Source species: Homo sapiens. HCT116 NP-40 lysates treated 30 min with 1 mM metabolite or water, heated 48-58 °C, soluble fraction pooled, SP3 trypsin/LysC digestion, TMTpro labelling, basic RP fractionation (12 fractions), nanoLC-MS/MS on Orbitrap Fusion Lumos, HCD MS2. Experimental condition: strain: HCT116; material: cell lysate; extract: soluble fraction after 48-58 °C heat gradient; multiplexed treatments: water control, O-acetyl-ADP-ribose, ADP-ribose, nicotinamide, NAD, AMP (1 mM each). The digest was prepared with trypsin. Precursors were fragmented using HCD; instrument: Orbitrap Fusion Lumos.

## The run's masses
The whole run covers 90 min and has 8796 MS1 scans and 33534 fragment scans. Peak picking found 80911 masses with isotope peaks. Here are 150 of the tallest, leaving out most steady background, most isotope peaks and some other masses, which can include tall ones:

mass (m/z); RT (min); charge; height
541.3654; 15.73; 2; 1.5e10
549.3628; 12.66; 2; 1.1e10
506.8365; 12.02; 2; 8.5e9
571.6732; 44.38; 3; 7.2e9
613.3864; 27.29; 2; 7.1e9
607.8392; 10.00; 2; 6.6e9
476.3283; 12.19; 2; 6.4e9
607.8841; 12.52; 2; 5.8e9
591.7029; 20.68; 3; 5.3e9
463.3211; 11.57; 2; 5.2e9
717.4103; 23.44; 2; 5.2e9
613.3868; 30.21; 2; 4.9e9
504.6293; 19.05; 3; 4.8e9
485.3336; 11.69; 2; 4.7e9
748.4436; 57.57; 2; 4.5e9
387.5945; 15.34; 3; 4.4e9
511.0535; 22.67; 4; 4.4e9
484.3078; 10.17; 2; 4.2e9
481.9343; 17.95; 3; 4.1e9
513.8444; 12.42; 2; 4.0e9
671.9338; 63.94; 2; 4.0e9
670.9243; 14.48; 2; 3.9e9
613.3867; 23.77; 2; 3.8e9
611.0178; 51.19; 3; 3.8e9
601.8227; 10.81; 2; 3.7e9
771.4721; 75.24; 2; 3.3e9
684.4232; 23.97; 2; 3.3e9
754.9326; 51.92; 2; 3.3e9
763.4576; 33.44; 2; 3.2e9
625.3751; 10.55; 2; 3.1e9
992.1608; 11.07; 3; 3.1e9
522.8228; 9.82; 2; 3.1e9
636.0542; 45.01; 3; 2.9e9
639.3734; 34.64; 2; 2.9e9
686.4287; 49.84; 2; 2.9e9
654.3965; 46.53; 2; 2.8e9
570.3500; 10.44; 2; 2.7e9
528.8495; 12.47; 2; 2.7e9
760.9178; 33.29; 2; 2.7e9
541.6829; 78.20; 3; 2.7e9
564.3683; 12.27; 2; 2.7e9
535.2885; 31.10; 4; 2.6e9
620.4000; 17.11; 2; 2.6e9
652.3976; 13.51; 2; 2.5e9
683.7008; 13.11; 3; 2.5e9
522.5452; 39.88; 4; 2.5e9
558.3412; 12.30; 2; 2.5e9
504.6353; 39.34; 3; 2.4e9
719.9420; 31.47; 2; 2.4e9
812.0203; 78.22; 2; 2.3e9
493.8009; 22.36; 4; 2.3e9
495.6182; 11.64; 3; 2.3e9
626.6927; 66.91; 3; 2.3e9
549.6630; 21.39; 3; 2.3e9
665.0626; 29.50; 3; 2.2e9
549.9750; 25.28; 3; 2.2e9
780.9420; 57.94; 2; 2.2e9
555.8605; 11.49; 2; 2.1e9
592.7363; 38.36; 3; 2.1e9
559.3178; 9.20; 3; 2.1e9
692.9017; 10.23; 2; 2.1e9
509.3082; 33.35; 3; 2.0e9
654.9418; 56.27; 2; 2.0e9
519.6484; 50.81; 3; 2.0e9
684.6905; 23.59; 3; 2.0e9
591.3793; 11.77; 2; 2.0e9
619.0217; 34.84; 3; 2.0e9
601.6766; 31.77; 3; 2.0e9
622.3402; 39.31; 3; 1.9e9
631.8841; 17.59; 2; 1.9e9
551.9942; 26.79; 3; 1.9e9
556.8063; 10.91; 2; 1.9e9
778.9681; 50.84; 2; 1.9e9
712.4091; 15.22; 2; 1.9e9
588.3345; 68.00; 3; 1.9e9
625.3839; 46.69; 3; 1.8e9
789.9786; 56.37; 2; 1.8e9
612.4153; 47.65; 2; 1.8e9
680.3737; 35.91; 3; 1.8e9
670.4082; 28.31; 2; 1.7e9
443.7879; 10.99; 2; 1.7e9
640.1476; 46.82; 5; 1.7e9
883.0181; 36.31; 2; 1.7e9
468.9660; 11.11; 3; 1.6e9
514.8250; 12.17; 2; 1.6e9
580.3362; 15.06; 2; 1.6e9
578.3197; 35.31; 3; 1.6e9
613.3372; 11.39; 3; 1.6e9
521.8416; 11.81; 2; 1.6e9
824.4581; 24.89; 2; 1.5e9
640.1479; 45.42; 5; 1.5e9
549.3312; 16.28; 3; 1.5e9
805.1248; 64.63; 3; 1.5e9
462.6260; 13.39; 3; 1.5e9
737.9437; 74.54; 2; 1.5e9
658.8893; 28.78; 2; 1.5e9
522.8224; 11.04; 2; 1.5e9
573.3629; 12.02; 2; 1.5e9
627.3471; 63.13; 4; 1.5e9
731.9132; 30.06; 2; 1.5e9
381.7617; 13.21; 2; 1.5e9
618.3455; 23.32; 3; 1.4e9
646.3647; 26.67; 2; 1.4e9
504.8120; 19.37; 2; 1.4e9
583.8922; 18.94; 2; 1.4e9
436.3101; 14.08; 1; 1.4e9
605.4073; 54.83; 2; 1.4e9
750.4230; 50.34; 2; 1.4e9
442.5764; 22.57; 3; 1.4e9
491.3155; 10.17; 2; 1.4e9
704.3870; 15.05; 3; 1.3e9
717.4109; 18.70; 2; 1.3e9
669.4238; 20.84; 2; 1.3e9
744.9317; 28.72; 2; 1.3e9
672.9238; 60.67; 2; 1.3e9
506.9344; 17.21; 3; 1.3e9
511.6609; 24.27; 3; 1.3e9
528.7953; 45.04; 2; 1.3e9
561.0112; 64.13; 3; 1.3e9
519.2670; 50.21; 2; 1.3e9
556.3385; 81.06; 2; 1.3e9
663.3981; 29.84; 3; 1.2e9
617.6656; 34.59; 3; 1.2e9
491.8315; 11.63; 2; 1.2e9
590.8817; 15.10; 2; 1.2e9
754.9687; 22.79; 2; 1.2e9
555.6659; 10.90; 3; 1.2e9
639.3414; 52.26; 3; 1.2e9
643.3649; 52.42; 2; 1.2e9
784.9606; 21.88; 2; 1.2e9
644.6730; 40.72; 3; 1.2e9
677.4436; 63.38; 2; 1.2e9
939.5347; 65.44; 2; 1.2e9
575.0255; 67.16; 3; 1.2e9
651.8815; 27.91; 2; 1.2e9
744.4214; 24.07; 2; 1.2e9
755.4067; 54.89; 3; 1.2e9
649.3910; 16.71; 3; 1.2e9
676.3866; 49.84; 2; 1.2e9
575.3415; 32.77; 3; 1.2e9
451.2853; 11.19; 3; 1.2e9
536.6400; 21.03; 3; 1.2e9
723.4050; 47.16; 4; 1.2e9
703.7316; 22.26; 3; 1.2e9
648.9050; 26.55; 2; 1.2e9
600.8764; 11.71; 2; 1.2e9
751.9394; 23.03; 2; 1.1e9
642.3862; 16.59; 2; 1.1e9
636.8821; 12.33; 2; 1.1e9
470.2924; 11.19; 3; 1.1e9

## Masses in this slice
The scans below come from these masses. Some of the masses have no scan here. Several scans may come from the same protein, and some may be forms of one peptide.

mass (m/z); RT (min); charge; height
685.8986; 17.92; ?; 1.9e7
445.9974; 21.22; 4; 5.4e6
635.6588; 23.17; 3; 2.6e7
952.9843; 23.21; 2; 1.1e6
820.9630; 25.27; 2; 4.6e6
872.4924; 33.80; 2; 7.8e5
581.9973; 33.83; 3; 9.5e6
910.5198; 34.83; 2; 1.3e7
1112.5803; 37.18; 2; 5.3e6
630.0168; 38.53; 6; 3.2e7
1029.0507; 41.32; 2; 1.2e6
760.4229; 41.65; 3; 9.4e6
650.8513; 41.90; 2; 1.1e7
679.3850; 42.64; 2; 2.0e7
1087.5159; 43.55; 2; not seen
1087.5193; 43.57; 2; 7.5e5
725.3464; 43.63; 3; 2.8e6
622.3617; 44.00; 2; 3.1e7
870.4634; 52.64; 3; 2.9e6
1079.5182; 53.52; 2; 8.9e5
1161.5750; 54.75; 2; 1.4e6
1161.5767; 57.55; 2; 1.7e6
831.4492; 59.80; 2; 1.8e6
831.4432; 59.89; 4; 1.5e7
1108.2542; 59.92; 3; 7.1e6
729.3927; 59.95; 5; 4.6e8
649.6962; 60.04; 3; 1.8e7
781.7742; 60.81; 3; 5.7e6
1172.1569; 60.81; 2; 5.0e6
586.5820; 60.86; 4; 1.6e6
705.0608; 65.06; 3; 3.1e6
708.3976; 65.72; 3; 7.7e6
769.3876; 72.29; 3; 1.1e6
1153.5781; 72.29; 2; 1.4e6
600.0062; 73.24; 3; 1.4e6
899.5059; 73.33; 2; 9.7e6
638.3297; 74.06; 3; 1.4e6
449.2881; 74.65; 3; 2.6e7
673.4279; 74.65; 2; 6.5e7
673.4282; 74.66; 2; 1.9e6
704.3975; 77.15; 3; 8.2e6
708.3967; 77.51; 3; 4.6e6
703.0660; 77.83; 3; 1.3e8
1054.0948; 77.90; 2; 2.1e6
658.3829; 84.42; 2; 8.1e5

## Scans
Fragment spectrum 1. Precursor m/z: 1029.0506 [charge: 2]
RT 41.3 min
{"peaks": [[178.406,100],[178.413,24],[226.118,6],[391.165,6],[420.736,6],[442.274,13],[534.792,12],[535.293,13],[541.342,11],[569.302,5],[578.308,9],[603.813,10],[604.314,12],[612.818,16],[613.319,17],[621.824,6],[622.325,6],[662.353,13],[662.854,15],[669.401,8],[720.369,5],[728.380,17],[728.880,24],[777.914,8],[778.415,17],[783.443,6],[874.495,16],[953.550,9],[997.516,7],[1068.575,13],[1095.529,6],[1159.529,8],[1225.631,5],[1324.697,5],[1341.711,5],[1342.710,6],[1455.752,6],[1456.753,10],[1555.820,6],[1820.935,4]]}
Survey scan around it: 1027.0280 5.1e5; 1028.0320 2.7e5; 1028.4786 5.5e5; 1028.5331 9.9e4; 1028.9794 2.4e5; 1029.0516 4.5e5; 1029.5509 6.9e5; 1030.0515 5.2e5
Hits:
1) [TMTpro]-HVQNGLDSSVNVQGSVL: confident, 99%
Source protein: Pre-mRNA-splicing regulator WTAP (WTAP, Q15007)
Fragment annotation: 728.880 (b11++ iso1), 613.319 (b9-H2O++ iso1), 728.380 (b11++), 612.818 (b9-H2O++), 662.854 (b10-H2O++ iso1), 442.274 (b1), 662.353 (b10-H2O++), 1068.575 (b7), 541.342 (b2), 1456.753 (b11 iso1), 953.550 (b6), 578.308 (b8++), 669.401 (b3), 777.914 (b12++), 783.443 (b4), 1342.710 (b10 iso1), 622.325 (b9++ iso1), 1455.752 (b11), 621.824 (b9++), 1341.711 (b10), 569.302 (b8-H2O++)

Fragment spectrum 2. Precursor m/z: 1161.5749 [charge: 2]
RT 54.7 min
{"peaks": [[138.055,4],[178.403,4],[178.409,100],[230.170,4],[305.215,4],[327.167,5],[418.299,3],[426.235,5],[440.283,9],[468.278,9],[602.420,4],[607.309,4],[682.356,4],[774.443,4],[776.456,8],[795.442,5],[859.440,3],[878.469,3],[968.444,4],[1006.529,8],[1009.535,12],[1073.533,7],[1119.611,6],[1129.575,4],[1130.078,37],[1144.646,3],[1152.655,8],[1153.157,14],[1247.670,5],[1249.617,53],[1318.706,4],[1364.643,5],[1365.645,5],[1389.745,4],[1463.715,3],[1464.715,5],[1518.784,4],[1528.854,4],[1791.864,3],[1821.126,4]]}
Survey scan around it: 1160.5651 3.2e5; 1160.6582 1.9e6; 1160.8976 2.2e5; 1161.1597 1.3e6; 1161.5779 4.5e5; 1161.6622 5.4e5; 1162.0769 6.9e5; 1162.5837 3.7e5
Hits:
1) [TMTpro]-YMM[Oxidation]IVDPAISSSGPAGSYR: possible, 45%
2) [TMTpro]-YM[Oxidation]MIVDPAISSSGPAGSYR: possible, 40%
The peaks do not settle the modification site.
Source protein: Lysosomal alpha-glucosidase (GAA, P10253)
Fragment annotation for the first candidate: 1249.617 (y13), 1009.535 (b6-CH4SO), 468.278 (b1), 440.283 (a1), 1073.533 (b6), 1365.645 (y14 iso1), 795.442 (b4-CH4SO), 1464.715 (y15 iso1), 1364.643 (y14), 305.215 (intact tag), 968.444 (y10), 1129.575 (p-CH4SO++), 682.356 (b3-CH4SO), 1463.715 (y15), 859.440 (b4)

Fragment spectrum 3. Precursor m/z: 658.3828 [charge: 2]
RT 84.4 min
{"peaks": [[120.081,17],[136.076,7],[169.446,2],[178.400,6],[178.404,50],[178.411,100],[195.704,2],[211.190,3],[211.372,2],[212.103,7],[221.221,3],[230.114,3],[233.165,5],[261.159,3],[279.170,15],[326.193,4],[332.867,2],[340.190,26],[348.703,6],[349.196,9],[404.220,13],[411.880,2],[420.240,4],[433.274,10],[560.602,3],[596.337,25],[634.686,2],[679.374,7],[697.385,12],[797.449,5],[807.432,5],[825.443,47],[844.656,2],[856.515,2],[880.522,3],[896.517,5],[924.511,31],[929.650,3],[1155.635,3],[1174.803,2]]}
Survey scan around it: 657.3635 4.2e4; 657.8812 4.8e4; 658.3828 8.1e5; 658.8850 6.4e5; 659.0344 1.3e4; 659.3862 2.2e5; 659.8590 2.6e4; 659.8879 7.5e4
Hits:
1) [TMTpro]-GAYTQVIFL: confident, 99%
Source protein: Lysosomal alpha-glucosidase (GAA, P10253)
Fragment annotation: 825.443 (b5), 924.511 (b6), 596.337 (b3), 120.081 (imm(F)), 279.170 (y2), 697.385 (b4), 433.274 (b2), 679.374 (b4-H2O), 136.076 (imm(Y)), 807.432 (b5-H2O), 896.517 (a6), 797.449 (a5), 261.159 (y2-H2O)

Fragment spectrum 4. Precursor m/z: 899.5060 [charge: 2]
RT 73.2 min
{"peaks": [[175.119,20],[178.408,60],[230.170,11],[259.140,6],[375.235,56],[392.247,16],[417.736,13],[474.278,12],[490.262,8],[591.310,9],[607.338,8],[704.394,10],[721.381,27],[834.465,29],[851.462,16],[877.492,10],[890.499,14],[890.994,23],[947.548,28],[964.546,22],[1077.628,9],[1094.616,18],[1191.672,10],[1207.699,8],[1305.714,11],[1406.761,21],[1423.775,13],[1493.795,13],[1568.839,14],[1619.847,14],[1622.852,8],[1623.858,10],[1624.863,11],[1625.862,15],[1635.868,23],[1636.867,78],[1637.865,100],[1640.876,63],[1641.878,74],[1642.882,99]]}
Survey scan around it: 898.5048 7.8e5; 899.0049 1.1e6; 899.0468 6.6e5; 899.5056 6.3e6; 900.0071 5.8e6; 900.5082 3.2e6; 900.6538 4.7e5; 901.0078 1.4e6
Hits:
1) [TMTpro]-STNNILFLTDVTR: confident, 99%
Source protein: Enolase-phosphatase E1 (ENOPH1, Q9UHY7)
Fragment annotation: 375.235 (y3), 834.465 (b5), 947.548 (b6), 721.381 (b4), 890.994 (p-NH3++), 964.546 (y8), 1406.761 (y12), 175.119 (y1), 1094.616 (b7), 392.247 (b1), 851.462 (y7), 890.499 (p-H2O++), 1423.775 (b10), 1305.714 (y11), 1191.672 (y10), 704.394 (y6), 1077.628 (y9), 591.310 (y5), 1207.699 (b8), 490.262 (y4), 607.338 (b3), 259.140 (y2-NH3)

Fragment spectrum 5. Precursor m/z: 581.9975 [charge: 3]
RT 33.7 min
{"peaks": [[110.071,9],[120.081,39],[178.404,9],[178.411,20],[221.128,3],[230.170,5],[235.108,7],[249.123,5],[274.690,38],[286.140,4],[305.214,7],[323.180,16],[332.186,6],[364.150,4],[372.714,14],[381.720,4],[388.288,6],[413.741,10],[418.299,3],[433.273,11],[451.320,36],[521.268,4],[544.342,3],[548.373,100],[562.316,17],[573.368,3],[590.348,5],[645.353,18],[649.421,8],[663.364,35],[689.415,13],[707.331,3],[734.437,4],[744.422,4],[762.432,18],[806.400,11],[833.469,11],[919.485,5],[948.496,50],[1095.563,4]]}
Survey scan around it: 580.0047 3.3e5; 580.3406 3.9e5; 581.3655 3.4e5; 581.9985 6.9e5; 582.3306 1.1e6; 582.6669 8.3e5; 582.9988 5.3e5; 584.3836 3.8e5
Hits:
1) [TMTpro]-QETVADFTPK[TMTpro]: confident, 99%
Source protein: Pre-mRNA-processing factor 40 homolog A (PRPF40A, O75400)
Fragment annotation: 548.373 (y2), 948.496 (b6), 120.081 (imm(F)), 274.690 (y2++), 451.320 (y1), 663.364 (b3), 762.432 (b4), 645.353 (b3-H2O), 562.316 (b2), 433.273 (b1), 833.469 (b5), 649.421 (y3), 305.214 (intact tag), 249.123 (int. FT), 1095.563 (b7), 744.422 (b4-H2O), 286.140 (int. VAD), 734.437 (a4), 364.150 (int. DFT), 221.128 (int. FT-CO)

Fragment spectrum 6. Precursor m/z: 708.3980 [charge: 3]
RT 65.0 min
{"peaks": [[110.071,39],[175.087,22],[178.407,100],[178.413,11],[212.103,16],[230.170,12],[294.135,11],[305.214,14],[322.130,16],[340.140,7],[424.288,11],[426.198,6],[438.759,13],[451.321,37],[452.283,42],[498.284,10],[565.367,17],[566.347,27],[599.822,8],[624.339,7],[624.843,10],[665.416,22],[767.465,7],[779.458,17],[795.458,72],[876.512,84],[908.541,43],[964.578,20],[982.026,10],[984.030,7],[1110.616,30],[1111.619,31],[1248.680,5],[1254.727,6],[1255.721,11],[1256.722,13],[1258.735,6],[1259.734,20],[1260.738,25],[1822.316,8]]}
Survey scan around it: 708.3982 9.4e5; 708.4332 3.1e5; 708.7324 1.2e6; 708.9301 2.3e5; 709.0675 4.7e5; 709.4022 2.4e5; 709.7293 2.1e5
Hits:
1) [TMTpro]-FITEIW[Oxidation]HPNVDK[TMTpro]: probable, 90%
Source protein: Ubiquitin-conjugating enzyme E2 G1 (UBE2G1, P62253)
Fragment annotation: 876.512 (y5), 795.458 (b4), 908.541 (b5), 452.283 (b1), 110.071 (imm(H)), 451.321 (y1), 1111.619 (b6 iso1), 1110.616 (b6), 566.347 (y2), 665.416 (y3), 565.367 (b2), 779.458 (y4), 212.103 (int. PN), 305.214 (intact tag), 438.759 (y5++), 424.288 (a1), 624.843 (b7++ iso1), 498.284 (y6-H2O++), 767.465 (a4), 624.339 (b7++), 340.140 (int. W[Oxidation]H), 426.198 (int. PNVD)

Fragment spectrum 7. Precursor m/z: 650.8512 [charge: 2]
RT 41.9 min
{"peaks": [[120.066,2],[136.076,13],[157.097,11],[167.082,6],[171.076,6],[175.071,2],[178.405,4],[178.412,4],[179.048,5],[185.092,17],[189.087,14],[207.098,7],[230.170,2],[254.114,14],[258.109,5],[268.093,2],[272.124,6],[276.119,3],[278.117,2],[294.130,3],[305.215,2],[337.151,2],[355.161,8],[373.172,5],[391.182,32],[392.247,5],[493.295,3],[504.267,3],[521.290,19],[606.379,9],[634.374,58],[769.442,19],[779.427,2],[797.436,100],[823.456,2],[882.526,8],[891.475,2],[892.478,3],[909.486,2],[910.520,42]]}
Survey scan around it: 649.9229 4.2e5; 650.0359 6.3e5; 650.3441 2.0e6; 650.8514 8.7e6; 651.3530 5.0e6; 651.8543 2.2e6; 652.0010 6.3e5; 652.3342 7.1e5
Hits:
1) [TMTpro]-SELYLPSST: confident, 99%
Source protein: Enolase-phosphatase E1 (ENOPH1, Q9UHY7)
Fragment annotation: 797.436 (b4), 634.374 (b3), 910.520 (b5), 391.182 (y4), 769.442 (a4), 521.290 (b2), 185.092 (int. PS), 189.087 (y2-H2O), 254.114 (int. PSS-H2O), 136.076 (imm(Y)), 157.097 (int. PS-CO), 606.379 (a3), 882.526 (a5), 207.098 (y2), 167.082 (int. PS-H2O), 272.124 (int. PSS), 392.247 (b1), 373.172 (y4-H2O), 294.130 (y3), 493.295 (a2), 504.267 (y5), 276.119 (y3-H2O), 175.071 (int. SS), 779.427 (b4-H2O), 305.215 (intact tag), 120.066 (y1)

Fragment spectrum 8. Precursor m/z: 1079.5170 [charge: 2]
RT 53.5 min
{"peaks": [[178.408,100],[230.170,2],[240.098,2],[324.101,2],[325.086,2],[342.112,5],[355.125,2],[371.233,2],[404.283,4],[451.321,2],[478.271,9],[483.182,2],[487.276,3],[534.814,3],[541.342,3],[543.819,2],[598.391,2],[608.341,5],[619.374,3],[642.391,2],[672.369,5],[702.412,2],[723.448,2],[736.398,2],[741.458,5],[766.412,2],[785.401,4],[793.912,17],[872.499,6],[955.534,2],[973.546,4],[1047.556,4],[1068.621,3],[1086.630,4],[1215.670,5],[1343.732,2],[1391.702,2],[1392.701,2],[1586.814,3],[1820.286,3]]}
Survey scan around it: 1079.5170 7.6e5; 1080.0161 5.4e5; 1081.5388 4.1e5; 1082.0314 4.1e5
Hits:
1) [TMTpro]-VHTVMTLEQQDMVC[Carbamidomethyl]Y: confident, 99%
Source protein: Interleukin enhancer-binding factor 2 (ILF2, Q12905)
Fragment annotation: 793.912 (b11++), 872.499 (b5), 741.458 (b4), 1215.670 (b8), 672.369 (b9++), 608.341 (b8++), 342.112 (y2), 1086.630 (b7), 973.546 (b6), 785.401 (b11-NH3++), 404.283 (b1), 1586.814 (b11), 541.342 (b2), 534.814 (b7-H2O++), 1068.621 (b7-H2O), 955.534 (b6-H2O), 324.101 (y2-H2O), 723.448 (b4-H2O), 736.398 (b10++), 543.819 (b7++), 1343.732 (b9), 642.391 (b3)

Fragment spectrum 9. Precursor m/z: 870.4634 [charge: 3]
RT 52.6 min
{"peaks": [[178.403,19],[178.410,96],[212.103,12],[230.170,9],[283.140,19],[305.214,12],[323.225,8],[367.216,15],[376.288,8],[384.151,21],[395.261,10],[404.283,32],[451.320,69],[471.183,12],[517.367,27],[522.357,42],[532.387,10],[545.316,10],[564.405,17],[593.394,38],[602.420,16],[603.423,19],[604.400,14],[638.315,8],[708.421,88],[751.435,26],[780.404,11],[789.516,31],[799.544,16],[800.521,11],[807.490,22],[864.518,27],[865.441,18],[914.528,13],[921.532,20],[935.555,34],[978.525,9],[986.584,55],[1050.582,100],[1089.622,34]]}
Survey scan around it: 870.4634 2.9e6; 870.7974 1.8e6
Hits:
1) [TMTpro]-VISM[Oxidation]LADPNGDSPANVDAAK[TMTpro]: confident, 99%
Source protein: Ubiquitin-conjugating enzyme E2 G1 (UBE2G1, P62253)
Fragment annotation: 1050.582 (b7), 708.421 (y4), 451.320 (y1), 986.584 (b7-CH4SO), 522.357 (y2), 593.394 (y3), 935.555 (b6), 1089.622 (y8), 404.283 (b1), 517.367 (b2), 864.518 (b5), 751.435 (b4), 807.490 (y5), 384.151 (int. DPNG), 921.532 (y6), 283.140 (int. PAN), 604.400 (b3), 212.103 (int. PN), 305.214 (intact tag), 471.183 (int. PNGDS), 800.521 (b5-CH4SO), 780.404 (y13++), 545.316 (y8++), 376.288 (a1)

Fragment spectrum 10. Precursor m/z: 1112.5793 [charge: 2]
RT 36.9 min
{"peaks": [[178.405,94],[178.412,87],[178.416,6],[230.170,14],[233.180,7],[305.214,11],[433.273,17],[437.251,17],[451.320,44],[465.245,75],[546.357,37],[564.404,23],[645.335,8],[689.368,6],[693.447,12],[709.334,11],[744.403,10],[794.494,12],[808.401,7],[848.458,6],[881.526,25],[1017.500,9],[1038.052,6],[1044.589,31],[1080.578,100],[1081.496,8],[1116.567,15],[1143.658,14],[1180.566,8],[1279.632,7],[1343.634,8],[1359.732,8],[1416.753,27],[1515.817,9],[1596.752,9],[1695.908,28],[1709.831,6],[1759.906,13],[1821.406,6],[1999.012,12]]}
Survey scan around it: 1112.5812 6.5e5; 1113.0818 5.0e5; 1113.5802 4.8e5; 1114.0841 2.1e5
Hits:
1) [TMTpro]-C[Carbamidomethyl]PM[Oxidation]VGSEVYSTEIK[TMTpro]: probable, 95%
Source protein: RuvB-like 1 (RUVBL1, Q9Y265)
Fragment annotation: 1080.578 (p-CH4SO++), 465.245 (b1), 451.320 (y1), 1044.589 (y6), 1695.908 (y13-CH4SO), 1416.753 (y10), 881.526 (y5), 564.404 (y2), 437.251 (a1), 1116.567 (b8-CH4SO), 1143.658 (y7), 1759.906 (y13), 693.447 (y3), 794.494 (y4), 709.334 (b3), 305.214 (intact tag), 744.403 (b4-CH4SO), 1596.752 (b12-CH4SO), 1017.500 (b7-CH4SO), 1515.817 (y11), 1359.732 (y9), 1180.566 (b8), 645.335 (b3-CH4SO), 1081.496 (b7), 1343.634 (b9), 1279.632 (b9-CH4SO), 808.401 (b4), 1709.831 (b13-CH4SO)

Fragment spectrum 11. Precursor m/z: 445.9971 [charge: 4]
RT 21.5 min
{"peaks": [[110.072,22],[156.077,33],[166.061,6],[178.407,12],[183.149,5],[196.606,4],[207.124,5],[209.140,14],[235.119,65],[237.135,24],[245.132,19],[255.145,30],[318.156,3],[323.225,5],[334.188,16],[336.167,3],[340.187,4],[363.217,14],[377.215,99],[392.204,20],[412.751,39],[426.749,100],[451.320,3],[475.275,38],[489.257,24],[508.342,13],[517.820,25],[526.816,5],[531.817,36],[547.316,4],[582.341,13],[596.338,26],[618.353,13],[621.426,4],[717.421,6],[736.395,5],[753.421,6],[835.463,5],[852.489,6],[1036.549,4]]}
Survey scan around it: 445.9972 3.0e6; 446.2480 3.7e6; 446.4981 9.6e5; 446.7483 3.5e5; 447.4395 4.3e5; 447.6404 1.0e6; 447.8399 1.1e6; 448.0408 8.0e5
Hits:
1) [TMTpro]-RYEVPLETPHVH: confident, 99%
Source protein: Lysosomal alpha-glucosidase (GAA, P10253)
Fragment annotation: 426.749 (b4++), 377.215 (b3++), 235.119 (int. PH), 475.275 (b5++), 531.817 (b6++), 156.077 (y1), 255.145 (y2), 596.338 (b7++), 489.257 (y4), 237.135 (y2-H2O), 110.072 (imm(H)), 392.204 (y3), 245.132 (y4++), 334.188 (int. PHV), 852.489 (b4), 753.421 (b3), 207.124 (int. PH-CO), 835.463 (b4-NH3), 736.395 (b3-NH3), 340.187 (int. PLE), 196.606 (y3++), 336.167 (int. TPH), 318.156 (int. TPH-H2O)

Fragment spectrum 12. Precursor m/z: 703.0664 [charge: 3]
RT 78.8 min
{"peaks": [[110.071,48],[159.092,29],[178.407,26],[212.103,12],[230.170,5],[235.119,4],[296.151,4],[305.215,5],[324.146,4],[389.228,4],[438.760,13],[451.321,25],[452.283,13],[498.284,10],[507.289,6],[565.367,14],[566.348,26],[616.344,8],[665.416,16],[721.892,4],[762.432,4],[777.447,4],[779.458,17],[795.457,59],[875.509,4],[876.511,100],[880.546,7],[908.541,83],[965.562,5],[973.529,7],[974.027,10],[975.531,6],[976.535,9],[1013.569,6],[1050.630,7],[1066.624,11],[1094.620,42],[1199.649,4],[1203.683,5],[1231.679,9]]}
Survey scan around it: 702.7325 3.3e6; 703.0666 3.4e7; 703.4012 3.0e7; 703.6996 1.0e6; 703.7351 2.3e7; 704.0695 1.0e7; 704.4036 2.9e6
Relative to scan 6, the neutral mass is about 15.99 Da lighter. Recurring here: scan 6's b4, b5, y1, y2, y3, y4, y5 and y5++. Shifted by that mass, divided by the ion's charge: that scan's b6 to 1094.620, b7++ to 616.344.
Hits:
1) [TMTpro]-FITEIWHPNVDK[TMTpro]: confident, 99%
Source protein: Ubiquitin-conjugating enzyme E2 G1 (UBE2G1, P62253)
Fragment annotation: 876.511 (y5), 908.541 (b5), 795.457 (b4), 110.071 (imm(H)), 1094.620 (b6), 159.092 (imm(W)), 566.348 (y2), 451.321 (y1), 779.458 (y4), 665.416 (y3), 565.367 (b2), 438.760 (y5++), 452.283 (b1), 212.103 (int. PN), 1066.624 (a6), 498.284 (y6-H2O++), 1231.679 (b7), 616.344 (b7++), 880.546 (a5), 1013.569 (y6), 507.289 (y6++), 305.215 (intact tag), 1203.683 (a7), 235.119 (int. HP), 1199.649 (y7), 777.447 (b4-H2O), 296.151 (int. WH-CO), 721.892 (b9++), 324.146 (int. WH), 762.432 (y4-NH3)

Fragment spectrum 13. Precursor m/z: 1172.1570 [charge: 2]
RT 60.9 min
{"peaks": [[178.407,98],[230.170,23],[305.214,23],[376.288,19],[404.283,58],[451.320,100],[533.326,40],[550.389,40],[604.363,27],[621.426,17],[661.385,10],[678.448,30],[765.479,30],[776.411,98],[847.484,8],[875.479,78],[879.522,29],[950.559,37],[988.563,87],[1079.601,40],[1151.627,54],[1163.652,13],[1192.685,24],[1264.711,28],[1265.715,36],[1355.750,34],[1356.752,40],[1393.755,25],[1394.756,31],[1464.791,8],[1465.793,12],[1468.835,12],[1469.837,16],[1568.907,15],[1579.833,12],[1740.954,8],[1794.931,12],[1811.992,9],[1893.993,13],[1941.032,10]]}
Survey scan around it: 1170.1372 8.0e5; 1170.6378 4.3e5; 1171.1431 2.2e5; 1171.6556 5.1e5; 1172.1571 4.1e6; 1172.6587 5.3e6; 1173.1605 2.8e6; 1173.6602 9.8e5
Hits:
1) [TMTpro]-VEAGDVIYIEANSGAVK[TMTpro]: confident, 99%
Source protein: RuvB-like 1 (RUVBL1, Q9Y265)
Fragment annotation: 451.320 (y1), 776.411 (b5), 988.563 (b7), 875.479 (b6), 404.283 (b1), 1151.627 (b8), 550.389 (y2), 1356.752 (y10 iso1), 533.326 (b2), 1079.601 (y8), 950.559 (y7), 1265.715 (b9 iso1), 1355.750 (y10), 1394.756 (b10 iso1), 765.479 (y5), 678.448 (y4), 879.522 (y6), 1264.711 (b9), 604.363 (b3), 1393.755 (b10), 1192.685 (y9), 305.214 (intact tag), 376.288 (a1), 621.426 (y3), 1469.837 (y11 iso1), 1163.652 (p-NH3++), 1468.835 (y11), 1465.793 (b11 iso1), 661.385 (b4), 1464.791 (b11), 847.484 (a6)

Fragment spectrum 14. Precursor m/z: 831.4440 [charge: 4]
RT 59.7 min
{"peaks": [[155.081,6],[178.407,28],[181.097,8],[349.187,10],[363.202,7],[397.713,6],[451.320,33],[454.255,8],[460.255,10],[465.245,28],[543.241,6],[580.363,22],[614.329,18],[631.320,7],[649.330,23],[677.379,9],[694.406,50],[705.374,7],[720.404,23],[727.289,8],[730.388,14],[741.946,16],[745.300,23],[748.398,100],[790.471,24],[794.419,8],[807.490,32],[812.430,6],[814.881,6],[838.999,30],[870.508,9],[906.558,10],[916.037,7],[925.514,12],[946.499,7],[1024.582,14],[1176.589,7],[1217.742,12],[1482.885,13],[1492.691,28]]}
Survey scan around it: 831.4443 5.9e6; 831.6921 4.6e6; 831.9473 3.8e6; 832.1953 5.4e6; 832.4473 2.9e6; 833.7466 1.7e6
Hits:
1) [TMTpro]-C[Carbamidomethyl]PSVPTTENSDPGPPPPAPTLVINEK[TMTpro]: confident, 99%
Source protein: DNA-directed RNA polymerase III subunit RPC3 (POLR3C, Q9BUI4)
Fragment annotation: 748.398 (b4), 694.406 (y3), 451.320 (y1), 807.490 (y4), 838.999 (y13++), 1492.691 (b11), 465.245 (b1), 790.471 (y12++), 720.404 (a4), 649.330 (b3), 580.363 (y2), 741.946 (y11++), 730.388 (b4-H2O), 1482.885 (y11), 1217.742 (y8), 906.558 (y5), 349.187 (int. PGPP), 460.255 (int. PPPPA), 677.379 (y3-NH3), 363.202 (int. PPPA), 946.499 (b6), 631.320 (b3-H2O), 916.037 (y15++), 1176.589 (b8), 155.081 (int. PG), 543.241 (int. PTTEN)

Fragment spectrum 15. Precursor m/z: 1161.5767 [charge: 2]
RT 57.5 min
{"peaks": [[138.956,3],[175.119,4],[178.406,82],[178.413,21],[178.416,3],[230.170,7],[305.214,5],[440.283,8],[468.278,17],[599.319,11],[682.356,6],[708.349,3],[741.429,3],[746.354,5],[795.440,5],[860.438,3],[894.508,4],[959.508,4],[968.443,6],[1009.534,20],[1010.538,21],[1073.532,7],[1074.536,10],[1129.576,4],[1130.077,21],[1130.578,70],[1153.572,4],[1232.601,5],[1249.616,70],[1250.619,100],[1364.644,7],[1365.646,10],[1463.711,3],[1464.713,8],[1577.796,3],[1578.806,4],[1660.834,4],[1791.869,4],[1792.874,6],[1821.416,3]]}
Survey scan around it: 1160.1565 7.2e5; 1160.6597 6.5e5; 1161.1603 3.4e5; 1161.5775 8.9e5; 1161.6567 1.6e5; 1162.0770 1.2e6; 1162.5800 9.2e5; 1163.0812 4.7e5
Hits:
1) [TMTpro]-YMM[Oxidation]IVDPAISSSGPAGSYR: probable, 90%
Source protein: Lysosomal alpha-glucosidase (GAA, P10253)
Fragment annotation: 1250.619 (y13 iso1), 1249.616 (y13), 1010.538 (b6-CH4SO iso1), 1009.534 (b6-CH4SO), 468.278 (b1), 599.319 (b2), 1365.646 (y14 iso1), 440.283 (a1), 1073.532 (b6), 1364.644 (y14), 968.443 (y10), 682.356 (b3-CH4SO), 305.214 (intact tag), 746.354 (b3), 795.440 (b4-CH4SO), 1232.601 (y13-NH3), 894.508 (b5-CH4SO), 1129.576 (p-CH4SO++), 175.119 (y1), 1463.711 (y15)

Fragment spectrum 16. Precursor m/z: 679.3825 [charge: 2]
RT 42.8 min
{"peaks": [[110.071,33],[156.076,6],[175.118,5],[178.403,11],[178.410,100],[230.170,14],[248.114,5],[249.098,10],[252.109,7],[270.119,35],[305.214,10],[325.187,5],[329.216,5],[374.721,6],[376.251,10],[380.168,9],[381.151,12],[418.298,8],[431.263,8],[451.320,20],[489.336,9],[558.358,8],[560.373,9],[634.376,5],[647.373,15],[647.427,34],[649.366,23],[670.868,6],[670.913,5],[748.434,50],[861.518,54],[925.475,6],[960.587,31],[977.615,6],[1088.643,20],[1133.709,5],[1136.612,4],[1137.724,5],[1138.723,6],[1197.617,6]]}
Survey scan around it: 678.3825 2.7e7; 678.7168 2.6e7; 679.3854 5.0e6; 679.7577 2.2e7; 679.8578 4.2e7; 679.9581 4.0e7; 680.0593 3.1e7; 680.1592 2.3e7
Hits:
1) [TMTpro]-ALC[Carbamidomethyl]VLVQHN: confident, 99%
Source protein: DNA-directed RNA polymerase III subunit RPC3 (POLR3C, Q9BUI4)
Fragment annotation: 861.518 (b5), 748.434 (b4), 270.119 (y2), 110.071 (imm(H)), 960.587 (b6), 649.366 (b3), 1088.643 (b7), 381.151 (y3-NH3), 376.251 (b1), 305.214 (intact tag), 489.336 (b2), 380.168 (y3-H2O), 252.109 (y2-H2O), 670.868 (p-NH3++)

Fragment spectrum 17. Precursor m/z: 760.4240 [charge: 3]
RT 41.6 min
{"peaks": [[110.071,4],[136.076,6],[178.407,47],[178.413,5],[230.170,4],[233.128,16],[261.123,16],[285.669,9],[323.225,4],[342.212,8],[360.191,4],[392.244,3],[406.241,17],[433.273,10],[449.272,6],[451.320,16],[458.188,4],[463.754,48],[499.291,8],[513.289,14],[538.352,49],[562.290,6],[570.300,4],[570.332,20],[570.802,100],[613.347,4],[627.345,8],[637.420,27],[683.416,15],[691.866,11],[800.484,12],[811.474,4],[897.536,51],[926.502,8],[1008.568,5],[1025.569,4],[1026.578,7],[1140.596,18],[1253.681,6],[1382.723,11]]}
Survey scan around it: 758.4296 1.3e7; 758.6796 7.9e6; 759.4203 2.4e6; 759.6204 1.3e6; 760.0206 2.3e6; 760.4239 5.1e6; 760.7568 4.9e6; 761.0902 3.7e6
Hits:
1) [TMTpro]-QHLQDVDIEPYVSK[TMTpro]: confident, 99%
Source protein: C-Jun-amino-terminal kinase-interacting protein 4 (SPAG9, O60271) (or a close relative)
Fragment annotation: 570.802 (b7++), 897.536 (y5), 538.352 (y2), 463.754 (b5++), 637.420 (y3), 570.332 (b2), 1140.596 (b7), 406.241 (b4++), 451.320 (y1), 261.123 (int. PY), 233.128 (int. PY-CO), 683.416 (b3), 513.289 (b6++), 800.484 (y4), 1382.723 (b9), 691.866 (b9++), 433.273 (b1), 285.669 (b2++), 926.502 (b5), 627.345 (b8++), 342.212 (b3++), 1026.578 (y6), 449.272 (y5++), 1253.681 (b8), 562.290 (b7-NH3++), 136.076 (imm(Y)), 1008.568 (y6-H2O), 1025.569 (b6), 811.474 (b4), 458.188 (int. QDVD), 110.071 (imm(H)), 360.191 (int. PYV)

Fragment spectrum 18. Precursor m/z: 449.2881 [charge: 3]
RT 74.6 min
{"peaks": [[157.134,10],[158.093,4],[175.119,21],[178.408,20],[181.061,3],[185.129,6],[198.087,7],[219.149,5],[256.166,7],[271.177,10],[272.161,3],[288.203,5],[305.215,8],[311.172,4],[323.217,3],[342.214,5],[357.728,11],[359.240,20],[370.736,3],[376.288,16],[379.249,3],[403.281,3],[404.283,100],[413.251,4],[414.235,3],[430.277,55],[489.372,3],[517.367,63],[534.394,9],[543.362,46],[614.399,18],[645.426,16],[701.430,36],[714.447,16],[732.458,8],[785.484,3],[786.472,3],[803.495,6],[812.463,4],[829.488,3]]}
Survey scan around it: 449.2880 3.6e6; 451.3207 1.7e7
Hits:
1) [TMTpro]-VLQSALAAIR: confident, 99%
Source protein: Interleukin enhancer-binding factor 2 (ILF2, Q12905)
Fragment annotation: 404.283 (b1), 517.367 (b2), 430.277 (y4), 543.362 (y5), 701.430 (y7), 175.119 (y1), 359.240 (y3), 614.399 (y6), 376.288 (a1), 714.447 (b4-H2O), 645.426 (b3), 271.177 (y2-NH3), 157.134 (int. AL-CO), 732.458 (b4), 305.215 (intact tag), 256.166 (int. ALA), 185.129 (int. AL), 803.495 (b5), 288.203 (y2), 342.214 (y3-NH3), 812.463 (y8-NH3), 158.093 (y1-NH3), 413.251 (y4-NH3), 829.488 (y8), 489.372 (a2), 785.484 (b5-H2O), 272.161 (int. SAL), 786.472 (b5-NH3)

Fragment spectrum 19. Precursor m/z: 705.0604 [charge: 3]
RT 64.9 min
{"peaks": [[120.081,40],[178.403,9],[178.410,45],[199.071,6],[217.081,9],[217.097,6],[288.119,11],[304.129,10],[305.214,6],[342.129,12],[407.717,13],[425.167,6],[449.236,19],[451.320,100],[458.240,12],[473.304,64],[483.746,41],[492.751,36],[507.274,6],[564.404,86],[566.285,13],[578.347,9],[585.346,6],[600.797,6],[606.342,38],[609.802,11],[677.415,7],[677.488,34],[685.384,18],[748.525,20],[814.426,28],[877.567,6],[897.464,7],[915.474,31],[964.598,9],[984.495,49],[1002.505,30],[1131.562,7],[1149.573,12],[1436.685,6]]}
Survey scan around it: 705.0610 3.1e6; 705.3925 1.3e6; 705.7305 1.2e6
Hits:
1) [TMTpro]-PAPDETSFSEALLK[TMTpro]: confident, 99%
Source protein: Interleukin enhancer-binding factor 2 (ILF2, Q12905)
Fragment annotation: 451.320 (y1), 564.404 (y2), 473.304 (b2), 984.495 (b7-H2O), 120.081 (imm(F)), 677.488 (y3), 915.474 (b6), 1002.505 (b7), 814.426 (b5), 748.525 (y4), 685.384 (b4), 1149.573 (b8), 342.129 (int. PDE), 288.119 (int. SEA), 964.598 (y6), 217.081 (int. SE), 1131.562 (b8-H2O), 897.464 (b6-H2O), 877.567 (y5), 305.214 (intact tag), 199.071 (int. SE-H2O), 1436.685 (b11)

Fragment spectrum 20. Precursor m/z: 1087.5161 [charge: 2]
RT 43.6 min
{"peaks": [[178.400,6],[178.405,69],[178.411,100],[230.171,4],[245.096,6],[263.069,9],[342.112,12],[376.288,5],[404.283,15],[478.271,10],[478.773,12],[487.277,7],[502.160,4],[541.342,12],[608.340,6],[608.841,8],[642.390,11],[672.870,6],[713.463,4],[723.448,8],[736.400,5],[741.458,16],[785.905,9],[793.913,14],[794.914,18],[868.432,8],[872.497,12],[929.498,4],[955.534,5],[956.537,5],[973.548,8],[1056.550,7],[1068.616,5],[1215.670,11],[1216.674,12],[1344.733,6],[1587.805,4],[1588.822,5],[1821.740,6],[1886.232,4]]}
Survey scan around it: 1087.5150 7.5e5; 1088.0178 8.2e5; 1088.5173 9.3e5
Against scan 8, the neutral mass is about 16.00 Da heavier. Shared peaks include that scan's b4, b5, b6, b8, b8++, b10++, b11++ and y2.
Hits:
1) [TMTpro]-VHTVMTLEQQDM[Oxidation]VC[Carbamidomethyl]Y: confident, 99%
Source protein: Interleukin enhancer-binding factor 2 (ILF2, Q12905)
Fragment annotation: 741.458 (b4), 404.283 (b1), 793.913 (b11++), 872.497 (b5), 342.112 (y2), 541.342 (b2), 1216.674 (b8 iso1), 1215.670 (b8), 642.390 (b3), 723.448 (b4-H2O), 973.548 (b6), 608.841 (b8++ iso1), 608.340 (b8++), 956.537 (b6-H2O iso1), 955.534 (b6-H2O), 736.400 (b10++), 376.288 (a1), 1068.616 (b7-H2O), 713.463 (a4)

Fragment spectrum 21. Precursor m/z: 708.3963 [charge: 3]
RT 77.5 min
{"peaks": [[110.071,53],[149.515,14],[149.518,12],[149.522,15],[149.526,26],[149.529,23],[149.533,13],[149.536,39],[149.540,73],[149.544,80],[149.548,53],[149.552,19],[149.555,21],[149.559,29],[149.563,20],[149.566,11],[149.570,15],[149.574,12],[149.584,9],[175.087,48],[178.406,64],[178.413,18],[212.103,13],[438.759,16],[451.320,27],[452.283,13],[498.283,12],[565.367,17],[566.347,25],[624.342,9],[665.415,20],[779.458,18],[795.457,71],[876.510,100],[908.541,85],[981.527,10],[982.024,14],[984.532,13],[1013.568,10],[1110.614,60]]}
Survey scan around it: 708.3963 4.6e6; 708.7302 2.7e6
The same precursor as scan 6, but 12 min later. Shared peaks include scan 6's b6, b7++, y1, y2, y3, y4, y5 and y5++.
Hits:
1) [TMTpro]-FITEIW[Oxidation]HPNVDK[TMTpro]: probable, 90%
Source protein: Ubiquitin-conjugating enzyme E2 G1 (UBE2G1, P62253)
Fragment annotation: 876.510 (y5), 908.541 (b5), 795.457 (b4), 1110.614 (b6), 110.071 (imm(H)), 451.320 (y1), 566.347 (y2), 665.415 (y3), 779.458 (y4), 565.367 (b2), 438.759 (y5++), 452.283 (b1), 212.103 (int. PN), 498.283 (y6-H2O++), 1013.568 (y6), 624.342 (b7++)

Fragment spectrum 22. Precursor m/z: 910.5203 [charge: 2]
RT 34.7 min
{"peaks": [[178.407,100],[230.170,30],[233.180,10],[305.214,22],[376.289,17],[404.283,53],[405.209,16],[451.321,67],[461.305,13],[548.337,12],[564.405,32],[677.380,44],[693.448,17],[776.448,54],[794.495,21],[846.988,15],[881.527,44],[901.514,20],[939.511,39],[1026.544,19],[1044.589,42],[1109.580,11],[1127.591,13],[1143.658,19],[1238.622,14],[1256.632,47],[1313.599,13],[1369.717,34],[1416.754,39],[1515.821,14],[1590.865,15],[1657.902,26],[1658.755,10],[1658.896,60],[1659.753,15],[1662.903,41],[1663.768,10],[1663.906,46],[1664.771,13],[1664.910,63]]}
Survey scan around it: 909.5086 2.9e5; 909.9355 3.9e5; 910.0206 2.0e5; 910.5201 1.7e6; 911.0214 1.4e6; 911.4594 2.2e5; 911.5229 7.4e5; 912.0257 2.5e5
Compared with scan 10, this peptide measures about 404.12 Da lighter. Recurring here: that scan's y1, y2, y3, y4, y5, y6, y7 and y10. Shifted by that mass: that scan's b4 to 404.283 (b1 here), b7 to 677.380 (b4 here), b8 to 776.448 (b5 here), b9 to 939.511 (b6 here).
Hits:
1) [TMTpro]-VGSEVYSTEIK[TMTpro]: confident, 99%
Source protein: RuvB-like 1 (RUVBL1, Q9Y265)
Fragment annotation: 451.321 (y1), 776.448 (b5), 404.283 (b1), 1256.632 (b9), 677.380 (b4), 881.527 (y5), 1044.589 (y6), 939.511 (b6), 1416.754 (y10), 1369.717 (b10), 564.405 (y2), 305.214 (intact tag), 794.495 (y4), 901.514 (p-H2O++), 1143.658 (y7), 1026.544 (b7), 376.289 (a1), 693.448 (y3), 1238.622 (b9-H2O), 1127.591 (b8), 461.305 (b2), 548.337 (b3), 1109.580 (b8-H2O)

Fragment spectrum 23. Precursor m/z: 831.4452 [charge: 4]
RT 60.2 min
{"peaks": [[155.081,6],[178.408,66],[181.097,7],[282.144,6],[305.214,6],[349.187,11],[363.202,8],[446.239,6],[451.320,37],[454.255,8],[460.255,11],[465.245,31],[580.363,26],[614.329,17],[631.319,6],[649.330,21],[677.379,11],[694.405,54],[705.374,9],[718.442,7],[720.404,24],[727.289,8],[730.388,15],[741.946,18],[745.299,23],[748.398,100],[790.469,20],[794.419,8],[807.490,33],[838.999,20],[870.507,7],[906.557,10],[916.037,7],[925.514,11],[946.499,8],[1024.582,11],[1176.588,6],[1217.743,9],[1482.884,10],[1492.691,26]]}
Same precursor as scan 14 and at about the same time. Shared peaks include that scan's y4, y5, y8, y11, y11++, y12++, y13++ and y15++.
Hits:
1) [TMTpro]-C[Carbamidomethyl]PSVPTTENSDPGPPPPAPTLVINEK[TMTpro]: confident, 99%
Source protein: DNA-directed RNA polymerase III subunit RPC3 (POLR3C, Q9BUI4)
Fragment annotation: 748.398 (b4), 694.405 (y3), 451.320 (y1), 807.490 (y4), 465.245 (b1), 580.363 (y2), 1492.691 (b11), 720.404 (a4), 649.330 (b3), 838.999 (y13++), 790.469 (y12++), 741.946 (y11++), 730.388 (b4-H2O), 349.187 (int. PGPP), 677.379 (y3-NH3), 460.255 (int. PPPPA), 1482.884 (y11), 906.557 (y5), 1217.743 (y8), 946.499 (b6), 363.202 (int. PPPA), 916.037 (y15++), 446.239 (int. PGPPP), 631.319 (b3-H2O), 155.081 (int. PG), 1176.588 (b8), 305.214 (intact tag)

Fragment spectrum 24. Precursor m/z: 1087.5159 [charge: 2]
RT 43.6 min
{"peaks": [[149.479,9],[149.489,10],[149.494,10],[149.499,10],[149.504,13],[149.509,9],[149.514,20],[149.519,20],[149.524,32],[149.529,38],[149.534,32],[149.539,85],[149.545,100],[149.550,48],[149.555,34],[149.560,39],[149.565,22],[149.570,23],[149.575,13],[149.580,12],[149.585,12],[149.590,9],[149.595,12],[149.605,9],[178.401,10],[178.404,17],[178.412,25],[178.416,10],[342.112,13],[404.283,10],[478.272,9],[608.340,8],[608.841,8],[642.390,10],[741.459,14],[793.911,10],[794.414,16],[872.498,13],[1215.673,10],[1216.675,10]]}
The same precursor as scan 20 and at about the same time. Shared peaks include that scan's b1, b3, b4, b5, b8, b8++, b11++ and y2.
Hits:
1) [TMTpro]-VHTVMTLEQQDM[Oxidation]VC[Carbamidomethyl]Y: probable, 90%
Source protein: Interleukin enhancer-binding factor 2 (ILF2, Q12905)
Fragment annotation: 794.414 (b11++ iso1), 741.459 (b4), 342.112 (y2), 872.498 (b5), 793.911 (b11++), 1216.675 (b8 iso1), 404.283 (b1), 642.390 (b3), 1215.673 (b8), 608.841 (b8++ iso1), 608.340 (b8++)

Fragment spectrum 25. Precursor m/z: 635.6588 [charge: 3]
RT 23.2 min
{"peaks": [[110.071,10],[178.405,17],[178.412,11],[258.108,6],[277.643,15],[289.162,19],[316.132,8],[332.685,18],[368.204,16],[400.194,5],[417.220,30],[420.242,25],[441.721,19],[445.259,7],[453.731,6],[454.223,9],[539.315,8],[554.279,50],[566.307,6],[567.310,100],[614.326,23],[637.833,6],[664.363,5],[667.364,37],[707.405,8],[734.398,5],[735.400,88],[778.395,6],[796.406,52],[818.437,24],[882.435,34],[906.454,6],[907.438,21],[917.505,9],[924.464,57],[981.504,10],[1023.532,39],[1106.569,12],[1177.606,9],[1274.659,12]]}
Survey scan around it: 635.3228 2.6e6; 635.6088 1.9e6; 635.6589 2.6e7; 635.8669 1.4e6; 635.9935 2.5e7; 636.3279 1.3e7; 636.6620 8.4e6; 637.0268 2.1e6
Hits:
1) [TMTpro]-DFPAM[Oxidation]VQELHQGGR: confident, 99%
Source protein: Lysosomal alpha-glucosidase (GAA, P10253)
Fragment annotation: 567.310 (b2), 735.400 (b4), 924.464 (y8), 796.406 (y7), 554.279 (y5), 1023.532 (y9), 667.364 (y6), 882.435 (b5), 417.220 (y4), 420.242 (b1), 818.437 (b5-CH4SO), 614.326 (p-CH4SO+++), 907.438 (y8-NH3), 289.162 (y3), 277.643 (y5++), 1106.569 (y10-CH4SO), 1274.659 (y12-CH4SO), 981.504 (b6), 110.071 (imm(H)), 454.223 (y8-NH3++), 1177.606 (y11-CH4SO), 917.505 (b6-CH4SO), 707.405 (a4), 316.132 (int. PAM[Oxidation]), 539.315 (a2), 906.454 (y8-H2O), 778.395 (y7-H2O), 258.108 (int. QE), 453.731 (y8-H2O++), 400.194 (y4-NH3), 664.363 (b3)

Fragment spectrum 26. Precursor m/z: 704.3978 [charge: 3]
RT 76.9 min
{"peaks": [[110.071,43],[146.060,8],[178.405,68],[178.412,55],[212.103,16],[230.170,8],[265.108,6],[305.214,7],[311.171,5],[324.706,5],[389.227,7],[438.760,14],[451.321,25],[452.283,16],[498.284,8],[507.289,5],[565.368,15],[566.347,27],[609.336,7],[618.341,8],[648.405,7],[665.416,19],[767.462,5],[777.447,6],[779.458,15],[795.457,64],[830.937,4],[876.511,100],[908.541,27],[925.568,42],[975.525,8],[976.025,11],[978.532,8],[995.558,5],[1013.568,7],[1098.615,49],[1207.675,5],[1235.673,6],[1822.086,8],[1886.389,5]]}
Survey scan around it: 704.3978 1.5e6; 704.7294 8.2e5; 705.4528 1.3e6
Relative to scan 12, this peptide measures about 3.99 Da heavier. Recurring here: scan 12's y1, y2, y3, y4, y5, y5++, y6 and y6++. Moved by the same mass, divided by the ion's charge: that scan's b6 to 1098.615, b7 to 1235.673, b7++ to 618.341.
Hits:
1) [TMTpro]-FITEIW[Trp->Kynurenin]HPNVDK[TMTpro]: probable, 90%
Source protein: Ubiquitin-conjugating enzyme E2 G1 (UBE2G1, P62253)
Fragment annotation: 876.511 (y5), 795.457 (b4), 1098.615 (b6), 110.071 (imm(H)), 908.541 (b5), 566.347 (y2), 451.321 (y1), 665.416 (y3), 452.283 (b1), 212.103 (int. PN), 565.368 (b2), 779.458 (y4), 438.760 (y5++), 618.341 (b7++), 498.284 (y6-H2O++), 305.214 (intact tag), 648.405 (b3-H2O), 609.336 (b7-H2O++), 1013.568 (y6), 1235.673 (b7), 777.447 (b4-H2O), 311.171 (int. PNV), 507.289 (y6++), 1207.675 (a7), 995.558 (y6-H2O), 767.462 (a4), 830.937 (b11++)

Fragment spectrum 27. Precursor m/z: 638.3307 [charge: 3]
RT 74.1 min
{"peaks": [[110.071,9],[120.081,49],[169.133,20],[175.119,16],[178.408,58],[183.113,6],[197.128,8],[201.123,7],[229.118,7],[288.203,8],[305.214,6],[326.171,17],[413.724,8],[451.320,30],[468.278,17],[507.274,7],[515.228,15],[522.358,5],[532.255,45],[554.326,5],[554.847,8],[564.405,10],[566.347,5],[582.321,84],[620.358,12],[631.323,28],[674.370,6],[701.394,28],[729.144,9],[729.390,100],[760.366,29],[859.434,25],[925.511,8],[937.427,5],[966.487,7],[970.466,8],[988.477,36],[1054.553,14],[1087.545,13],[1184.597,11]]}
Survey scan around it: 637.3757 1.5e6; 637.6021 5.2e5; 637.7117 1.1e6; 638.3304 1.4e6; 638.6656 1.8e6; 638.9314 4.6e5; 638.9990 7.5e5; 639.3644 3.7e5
Hits:
1) [TMTpro]-YNFPVEVEVPMER: confident, 99%
Source protein: DNA-dependent protein kinase catalytic subunit (PRKDC, P78527)
Fragment annotation: 729.390 (b3), 582.321 (b2), 120.081 (imm(F)), 532.255 (y4), 988.477 (y8), 760.366 (y6), 701.394 (a3), 631.323 (y5), 859.434 (y7), 169.133 (int. PV-CO), 468.278 (b1), 326.171 (int. PVE), 175.119 (y1), 515.228 (y4-NH3), 1054.553 (b6), 1087.545 (y9), 1184.597 (y10), 197.128 (int. PV), 925.511 (b5), 970.466 (y8-H2O), 201.123 (int. VE-CO), 229.118 (int. VE), 305.214 (intact tag), 554.326 (a2)

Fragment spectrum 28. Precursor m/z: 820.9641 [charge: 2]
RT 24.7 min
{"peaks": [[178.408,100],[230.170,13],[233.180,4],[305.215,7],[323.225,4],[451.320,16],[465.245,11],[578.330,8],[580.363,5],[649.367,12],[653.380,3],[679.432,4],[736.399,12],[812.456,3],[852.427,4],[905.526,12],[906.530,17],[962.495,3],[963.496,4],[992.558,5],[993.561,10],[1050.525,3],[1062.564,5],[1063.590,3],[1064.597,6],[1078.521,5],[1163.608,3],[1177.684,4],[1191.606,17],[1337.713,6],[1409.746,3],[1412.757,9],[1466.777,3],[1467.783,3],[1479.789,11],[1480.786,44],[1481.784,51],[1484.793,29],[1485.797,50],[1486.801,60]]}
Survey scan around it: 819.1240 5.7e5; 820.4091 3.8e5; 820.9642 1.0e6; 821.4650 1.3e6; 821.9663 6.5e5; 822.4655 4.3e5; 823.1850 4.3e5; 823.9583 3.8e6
Hits:
1) [TMTpro]-C[Carbamidomethyl]LASPEVEK[TMTpro]: confident, 99%
Source protein: CWF19-like protein 1 (CWF19L1, Q69YN2)
Fragment annotation: 451.320 (y1), 905.526 (y5), 649.367 (b3), 736.399 (b4), 465.245 (b1), 578.330 (b2), 305.215 (intact tag), 580.363 (y2), 992.558 (y6), 679.432 (y3), 963.496 (b6 iso1), 812.456 (p-NH3++), 962.495 (b6), 1063.590 (y7)

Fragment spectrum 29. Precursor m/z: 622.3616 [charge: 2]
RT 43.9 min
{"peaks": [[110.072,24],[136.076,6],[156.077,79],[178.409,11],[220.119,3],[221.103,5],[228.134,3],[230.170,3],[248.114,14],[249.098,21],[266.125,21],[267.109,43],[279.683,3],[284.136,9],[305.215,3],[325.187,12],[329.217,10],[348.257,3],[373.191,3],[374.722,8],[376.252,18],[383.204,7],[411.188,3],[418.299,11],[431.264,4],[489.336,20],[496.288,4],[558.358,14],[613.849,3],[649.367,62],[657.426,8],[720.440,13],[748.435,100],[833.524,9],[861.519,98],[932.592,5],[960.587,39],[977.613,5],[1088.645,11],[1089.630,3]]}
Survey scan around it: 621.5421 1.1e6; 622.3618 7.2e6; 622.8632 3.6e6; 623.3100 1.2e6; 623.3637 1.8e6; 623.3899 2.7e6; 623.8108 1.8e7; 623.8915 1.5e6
Compared with scan 16, the neutral mass is about 114.04 Da lighter. The peaks in common include scan 16's b1, b2, b3, b4, b5, b6 and b7. Shifted by that mass: that scan's y2 to 156.077 (y1 here).
Hits:
1) [TMTpro]-ALC[Carbamidomethyl]VLVQH: confident, 99%
Source protein: DNA-directed RNA polymerase III subunit RPC3 (POLR3C, Q9BUI4)
Fragment annotation: 748.435 (b4), 861.519 (b5), 156.077 (y1), 649.367 (b3), 267.109 (y2-NH3), 960.587 (b6), 110.072 (imm(H)), 266.125 (y2-H2O), 489.336 (b2), 376.252 (b1), 720.440 (a4), 1088.645 (b7), 833.524 (a5), 284.136 (y2), 383.204 (y3), 932.592 (a6), 496.288 (y4), 373.191 (int. LC[Carbamidomethyl]V), 613.849 (p-NH3++), 305.215 (intact tag), 348.257 (a1), 228.134 (int. VQ)

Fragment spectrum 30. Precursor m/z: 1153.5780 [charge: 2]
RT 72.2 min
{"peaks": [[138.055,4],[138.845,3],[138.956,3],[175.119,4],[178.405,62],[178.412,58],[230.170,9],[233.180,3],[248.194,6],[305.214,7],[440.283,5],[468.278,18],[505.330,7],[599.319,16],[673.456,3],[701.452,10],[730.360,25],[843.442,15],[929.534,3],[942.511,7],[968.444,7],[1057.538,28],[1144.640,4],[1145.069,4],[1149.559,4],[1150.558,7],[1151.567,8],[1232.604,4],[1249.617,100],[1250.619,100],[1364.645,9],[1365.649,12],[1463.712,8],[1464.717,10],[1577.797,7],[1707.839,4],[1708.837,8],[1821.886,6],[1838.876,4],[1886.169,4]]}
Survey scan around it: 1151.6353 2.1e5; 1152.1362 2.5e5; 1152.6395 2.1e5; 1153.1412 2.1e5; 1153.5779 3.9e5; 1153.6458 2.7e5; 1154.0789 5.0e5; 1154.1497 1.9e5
Against scan 15, the neutral mass is about 16.00 Da lighter. Recurring here: scan 15's b1, b2, y1, y10, y13, y14 and y15. Moved by the same mass: that scan's b3 to 730.360, b6 to 1057.538.
Hits:
1) [TMTpro]-YMMIVDPAISSSGPAGSYR: probable, 90%
Source protein: Lysosomal alpha-glucosidase (GAA, P10253)
Fragment annotation: 1250.619 (y13 iso1), 1249.617 (y13), 1057.538 (b6), 730.360 (b3), 468.278 (b1), 599.319 (b2), 843.442 (b4), 1365.649 (y14 iso1), 1464.717 (y15 iso1), 1364.645 (y14), 1463.712 (y15), 942.511 (b5), 305.214 (intact tag), 968.444 (y10), 440.283 (a1), 1145.069 (p-NH3++), 175.119 (y1), 1838.876 (y18), 1707.839 (y17)

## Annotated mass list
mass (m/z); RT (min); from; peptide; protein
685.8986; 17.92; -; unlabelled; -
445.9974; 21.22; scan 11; [TMTpro]-RYEVPLETPHVH; GAA
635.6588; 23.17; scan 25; [TMTpro]-DFPAM[Oxidation]VQELHQGGR; GAA
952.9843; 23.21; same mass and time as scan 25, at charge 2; [TMTpro]-DFPAM[Oxidation]VQELHQGGR; GAA
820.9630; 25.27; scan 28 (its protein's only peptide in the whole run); [TMTpro]-C[Carbamidomethyl]LASPEVEK[TMTpro]; CWF19L1 (rests on one peptide)
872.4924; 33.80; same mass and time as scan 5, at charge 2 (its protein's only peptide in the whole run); [TMTpro]-QETVADFTPK[TMTpro]; PRPF40A (rests on one peptide)
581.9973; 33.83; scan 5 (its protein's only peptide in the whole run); [TMTpro]-QETVADFTPK[TMTpro]; PRPF40A (rests on one peptide)
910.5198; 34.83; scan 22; [TMTpro]-VGSEVYSTEIK[TMTpro]; RUVBL1
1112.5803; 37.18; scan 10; [TMTpro]-C[Carbamidomethyl]PM[Oxidation]VGSEVYSTEIK[TMTpro]; RUVBL1
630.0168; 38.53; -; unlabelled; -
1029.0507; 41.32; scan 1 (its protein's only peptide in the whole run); [TMTpro]-HVQNGLDSSVNVQGSVL; WTAP (rests on one peptide)
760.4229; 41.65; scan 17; [TMTpro]-QHLQDVDIEPYVSK[TMTpro]; SPAG9 (or a close relative)
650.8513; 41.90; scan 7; [TMTpro]-SELYLPSST; ENOPH1
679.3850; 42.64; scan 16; [TMTpro]-ALC[Carbamidomethyl]VLVQHN; POLR3C
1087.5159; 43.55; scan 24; [TMTpro]-VHTVMTLEQQDM[Oxidation]VC[Carbamidomethyl]Y; ILF2
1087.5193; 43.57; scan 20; [TMTpro]-VHTVMTLEQQDM[Oxidation]VC[Carbamidomethyl]Y; ILF2
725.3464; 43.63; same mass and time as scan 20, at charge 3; [TMTpro]-VHTVMTLEQQDM[Oxidation]VC[Carbamidomethyl]Y; ILF2
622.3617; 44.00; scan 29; [TMTpro]-ALC[Carbamidomethyl]VLVQH; POLR3C
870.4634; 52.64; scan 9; [TMTpro]-VISM[Oxidation]LADPNGDSPANVDAAK[TMTpro]; UBE2G1
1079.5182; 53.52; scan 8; [TMTpro]-VHTVMTLEQQDMVC[Carbamidomethyl]Y; ILF2
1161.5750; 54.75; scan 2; [TMTpro]-YMM[Oxidation]IVDPAISSSGPAGSYR (site uncertain); GAA
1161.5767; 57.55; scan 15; [TMTpro]-YMM[Oxidation]IVDPAISSSGPAGSYR; GAA
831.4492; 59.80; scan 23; [TMTpro]-C[Carbamidomethyl]PSVPTTENSDPGPPPPAPTLVINEK[TMTpro]; POLR3C
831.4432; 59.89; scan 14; [TMTpro]-C[Carbamidomethyl]PSVPTTENSDPGPPPPAPTLVINEK[TMTpro]; POLR3C
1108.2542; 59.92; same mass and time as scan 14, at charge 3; [TMTpro]-C[Carbamidomethyl]PSVPTTENSDPGPPPPAPTLVINEK[TMTpro]; POLR3C
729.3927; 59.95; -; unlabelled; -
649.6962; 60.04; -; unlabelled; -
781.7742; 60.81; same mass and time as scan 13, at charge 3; [TMTpro]-VEAGDVIYIEANSGAVK[TMTpro]; RUVBL1
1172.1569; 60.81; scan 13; [TMTpro]-VEAGDVIYIEANSGAVK[TMTpro]; RUVBL1
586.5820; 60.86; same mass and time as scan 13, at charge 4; [TMTpro]-VEAGDVIYIEANSGAVK[TMTpro]; RUVBL1
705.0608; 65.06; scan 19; [TMTpro]-PAPDETSFSEALLK[TMTpro]; ILF2
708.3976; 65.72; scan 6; [TMTpro]-FITEIW[Oxidation]HPNVDK[TMTpro]; UBE2G1
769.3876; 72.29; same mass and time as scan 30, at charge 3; [TMTpro]-YMMIVDPAISSSGPAGSYR; GAA
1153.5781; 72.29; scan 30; [TMTpro]-YMMIVDPAISSSGPAGSYR; GAA
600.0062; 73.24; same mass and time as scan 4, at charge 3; [TMTpro]-STNNILFLTDVTR; ENOPH1
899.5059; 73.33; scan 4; [TMTpro]-STNNILFLTDVTR; ENOPH1
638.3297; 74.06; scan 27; [TMTpro]-YNFPVEVEVPMER; PRKDC
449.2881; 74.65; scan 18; [TMTpro]-VLQSALAAIR; ILF2
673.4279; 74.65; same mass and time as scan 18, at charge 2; [TMTpro]-VLQSALAAIR; ILF2
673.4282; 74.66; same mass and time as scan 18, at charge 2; [TMTpro]-VLQSALAAIR; ILF2
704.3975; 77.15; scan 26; [TMTpro]-FITEIW[Trp->Kynurenin]HPNVDK[TMTpro]; UBE2G1
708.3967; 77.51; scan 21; [TMTpro]-FITEIW[Oxidation]HPNVDK[TMTpro]; UBE2G1
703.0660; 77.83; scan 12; [TMTpro]-FITEIWHPNVDK[TMTpro]; UBE2G1
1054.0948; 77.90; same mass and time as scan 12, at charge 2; [TMTpro]-FITEIWHPNVDK[TMTpro]; UBE2G1
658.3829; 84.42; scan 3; [TMTpro]-GAYTQVIFL; GAA

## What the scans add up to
- Scans 2, 3, 11, 15, 25 and 30: 4 peptides of Lysosomal alpha-glucosidase (GAA, P10253). These scans cover residues 190-201, 423-436, 438-456 and 871-879 of its 952 residues.
- Scans 4 and 7: 2 peptides of Enolase-phosphatase E1 (ENOPH1, Q9UHY7). These scans cover residues 203-215 and 253-261 of its 261 residues.
- Scans 6, 9, 12, 21 and 26: 2 peptides of Ubiquitin-conjugating enzyme E2 G1 (UBE2G1, P62253). These scans cover residues 74-85 and 124-143 of its 170 residues.
- Scans 8, 18, 19, 20 and 24: 3 peptides of Interleukin enhancer-binding factor 2 (ILF2, Q12905). These scans cover residues 46-59, 197-206 and 298-312 of its 390 residues.
- Scans 10, 13 and 22: 3 peptides of RuvB-like 1 (RUVBL1, Q9Y265). These scans cover residues 94-107 and 185-201 of its 456 residues.
- Scans 14, 16, 23 and 29: 3 peptides of DNA-directed RNA polymerase III subunit RPC3 (POLR3C, Q9BUI4). These scans cover residues 53-61 and 160-185 of its 534 residues.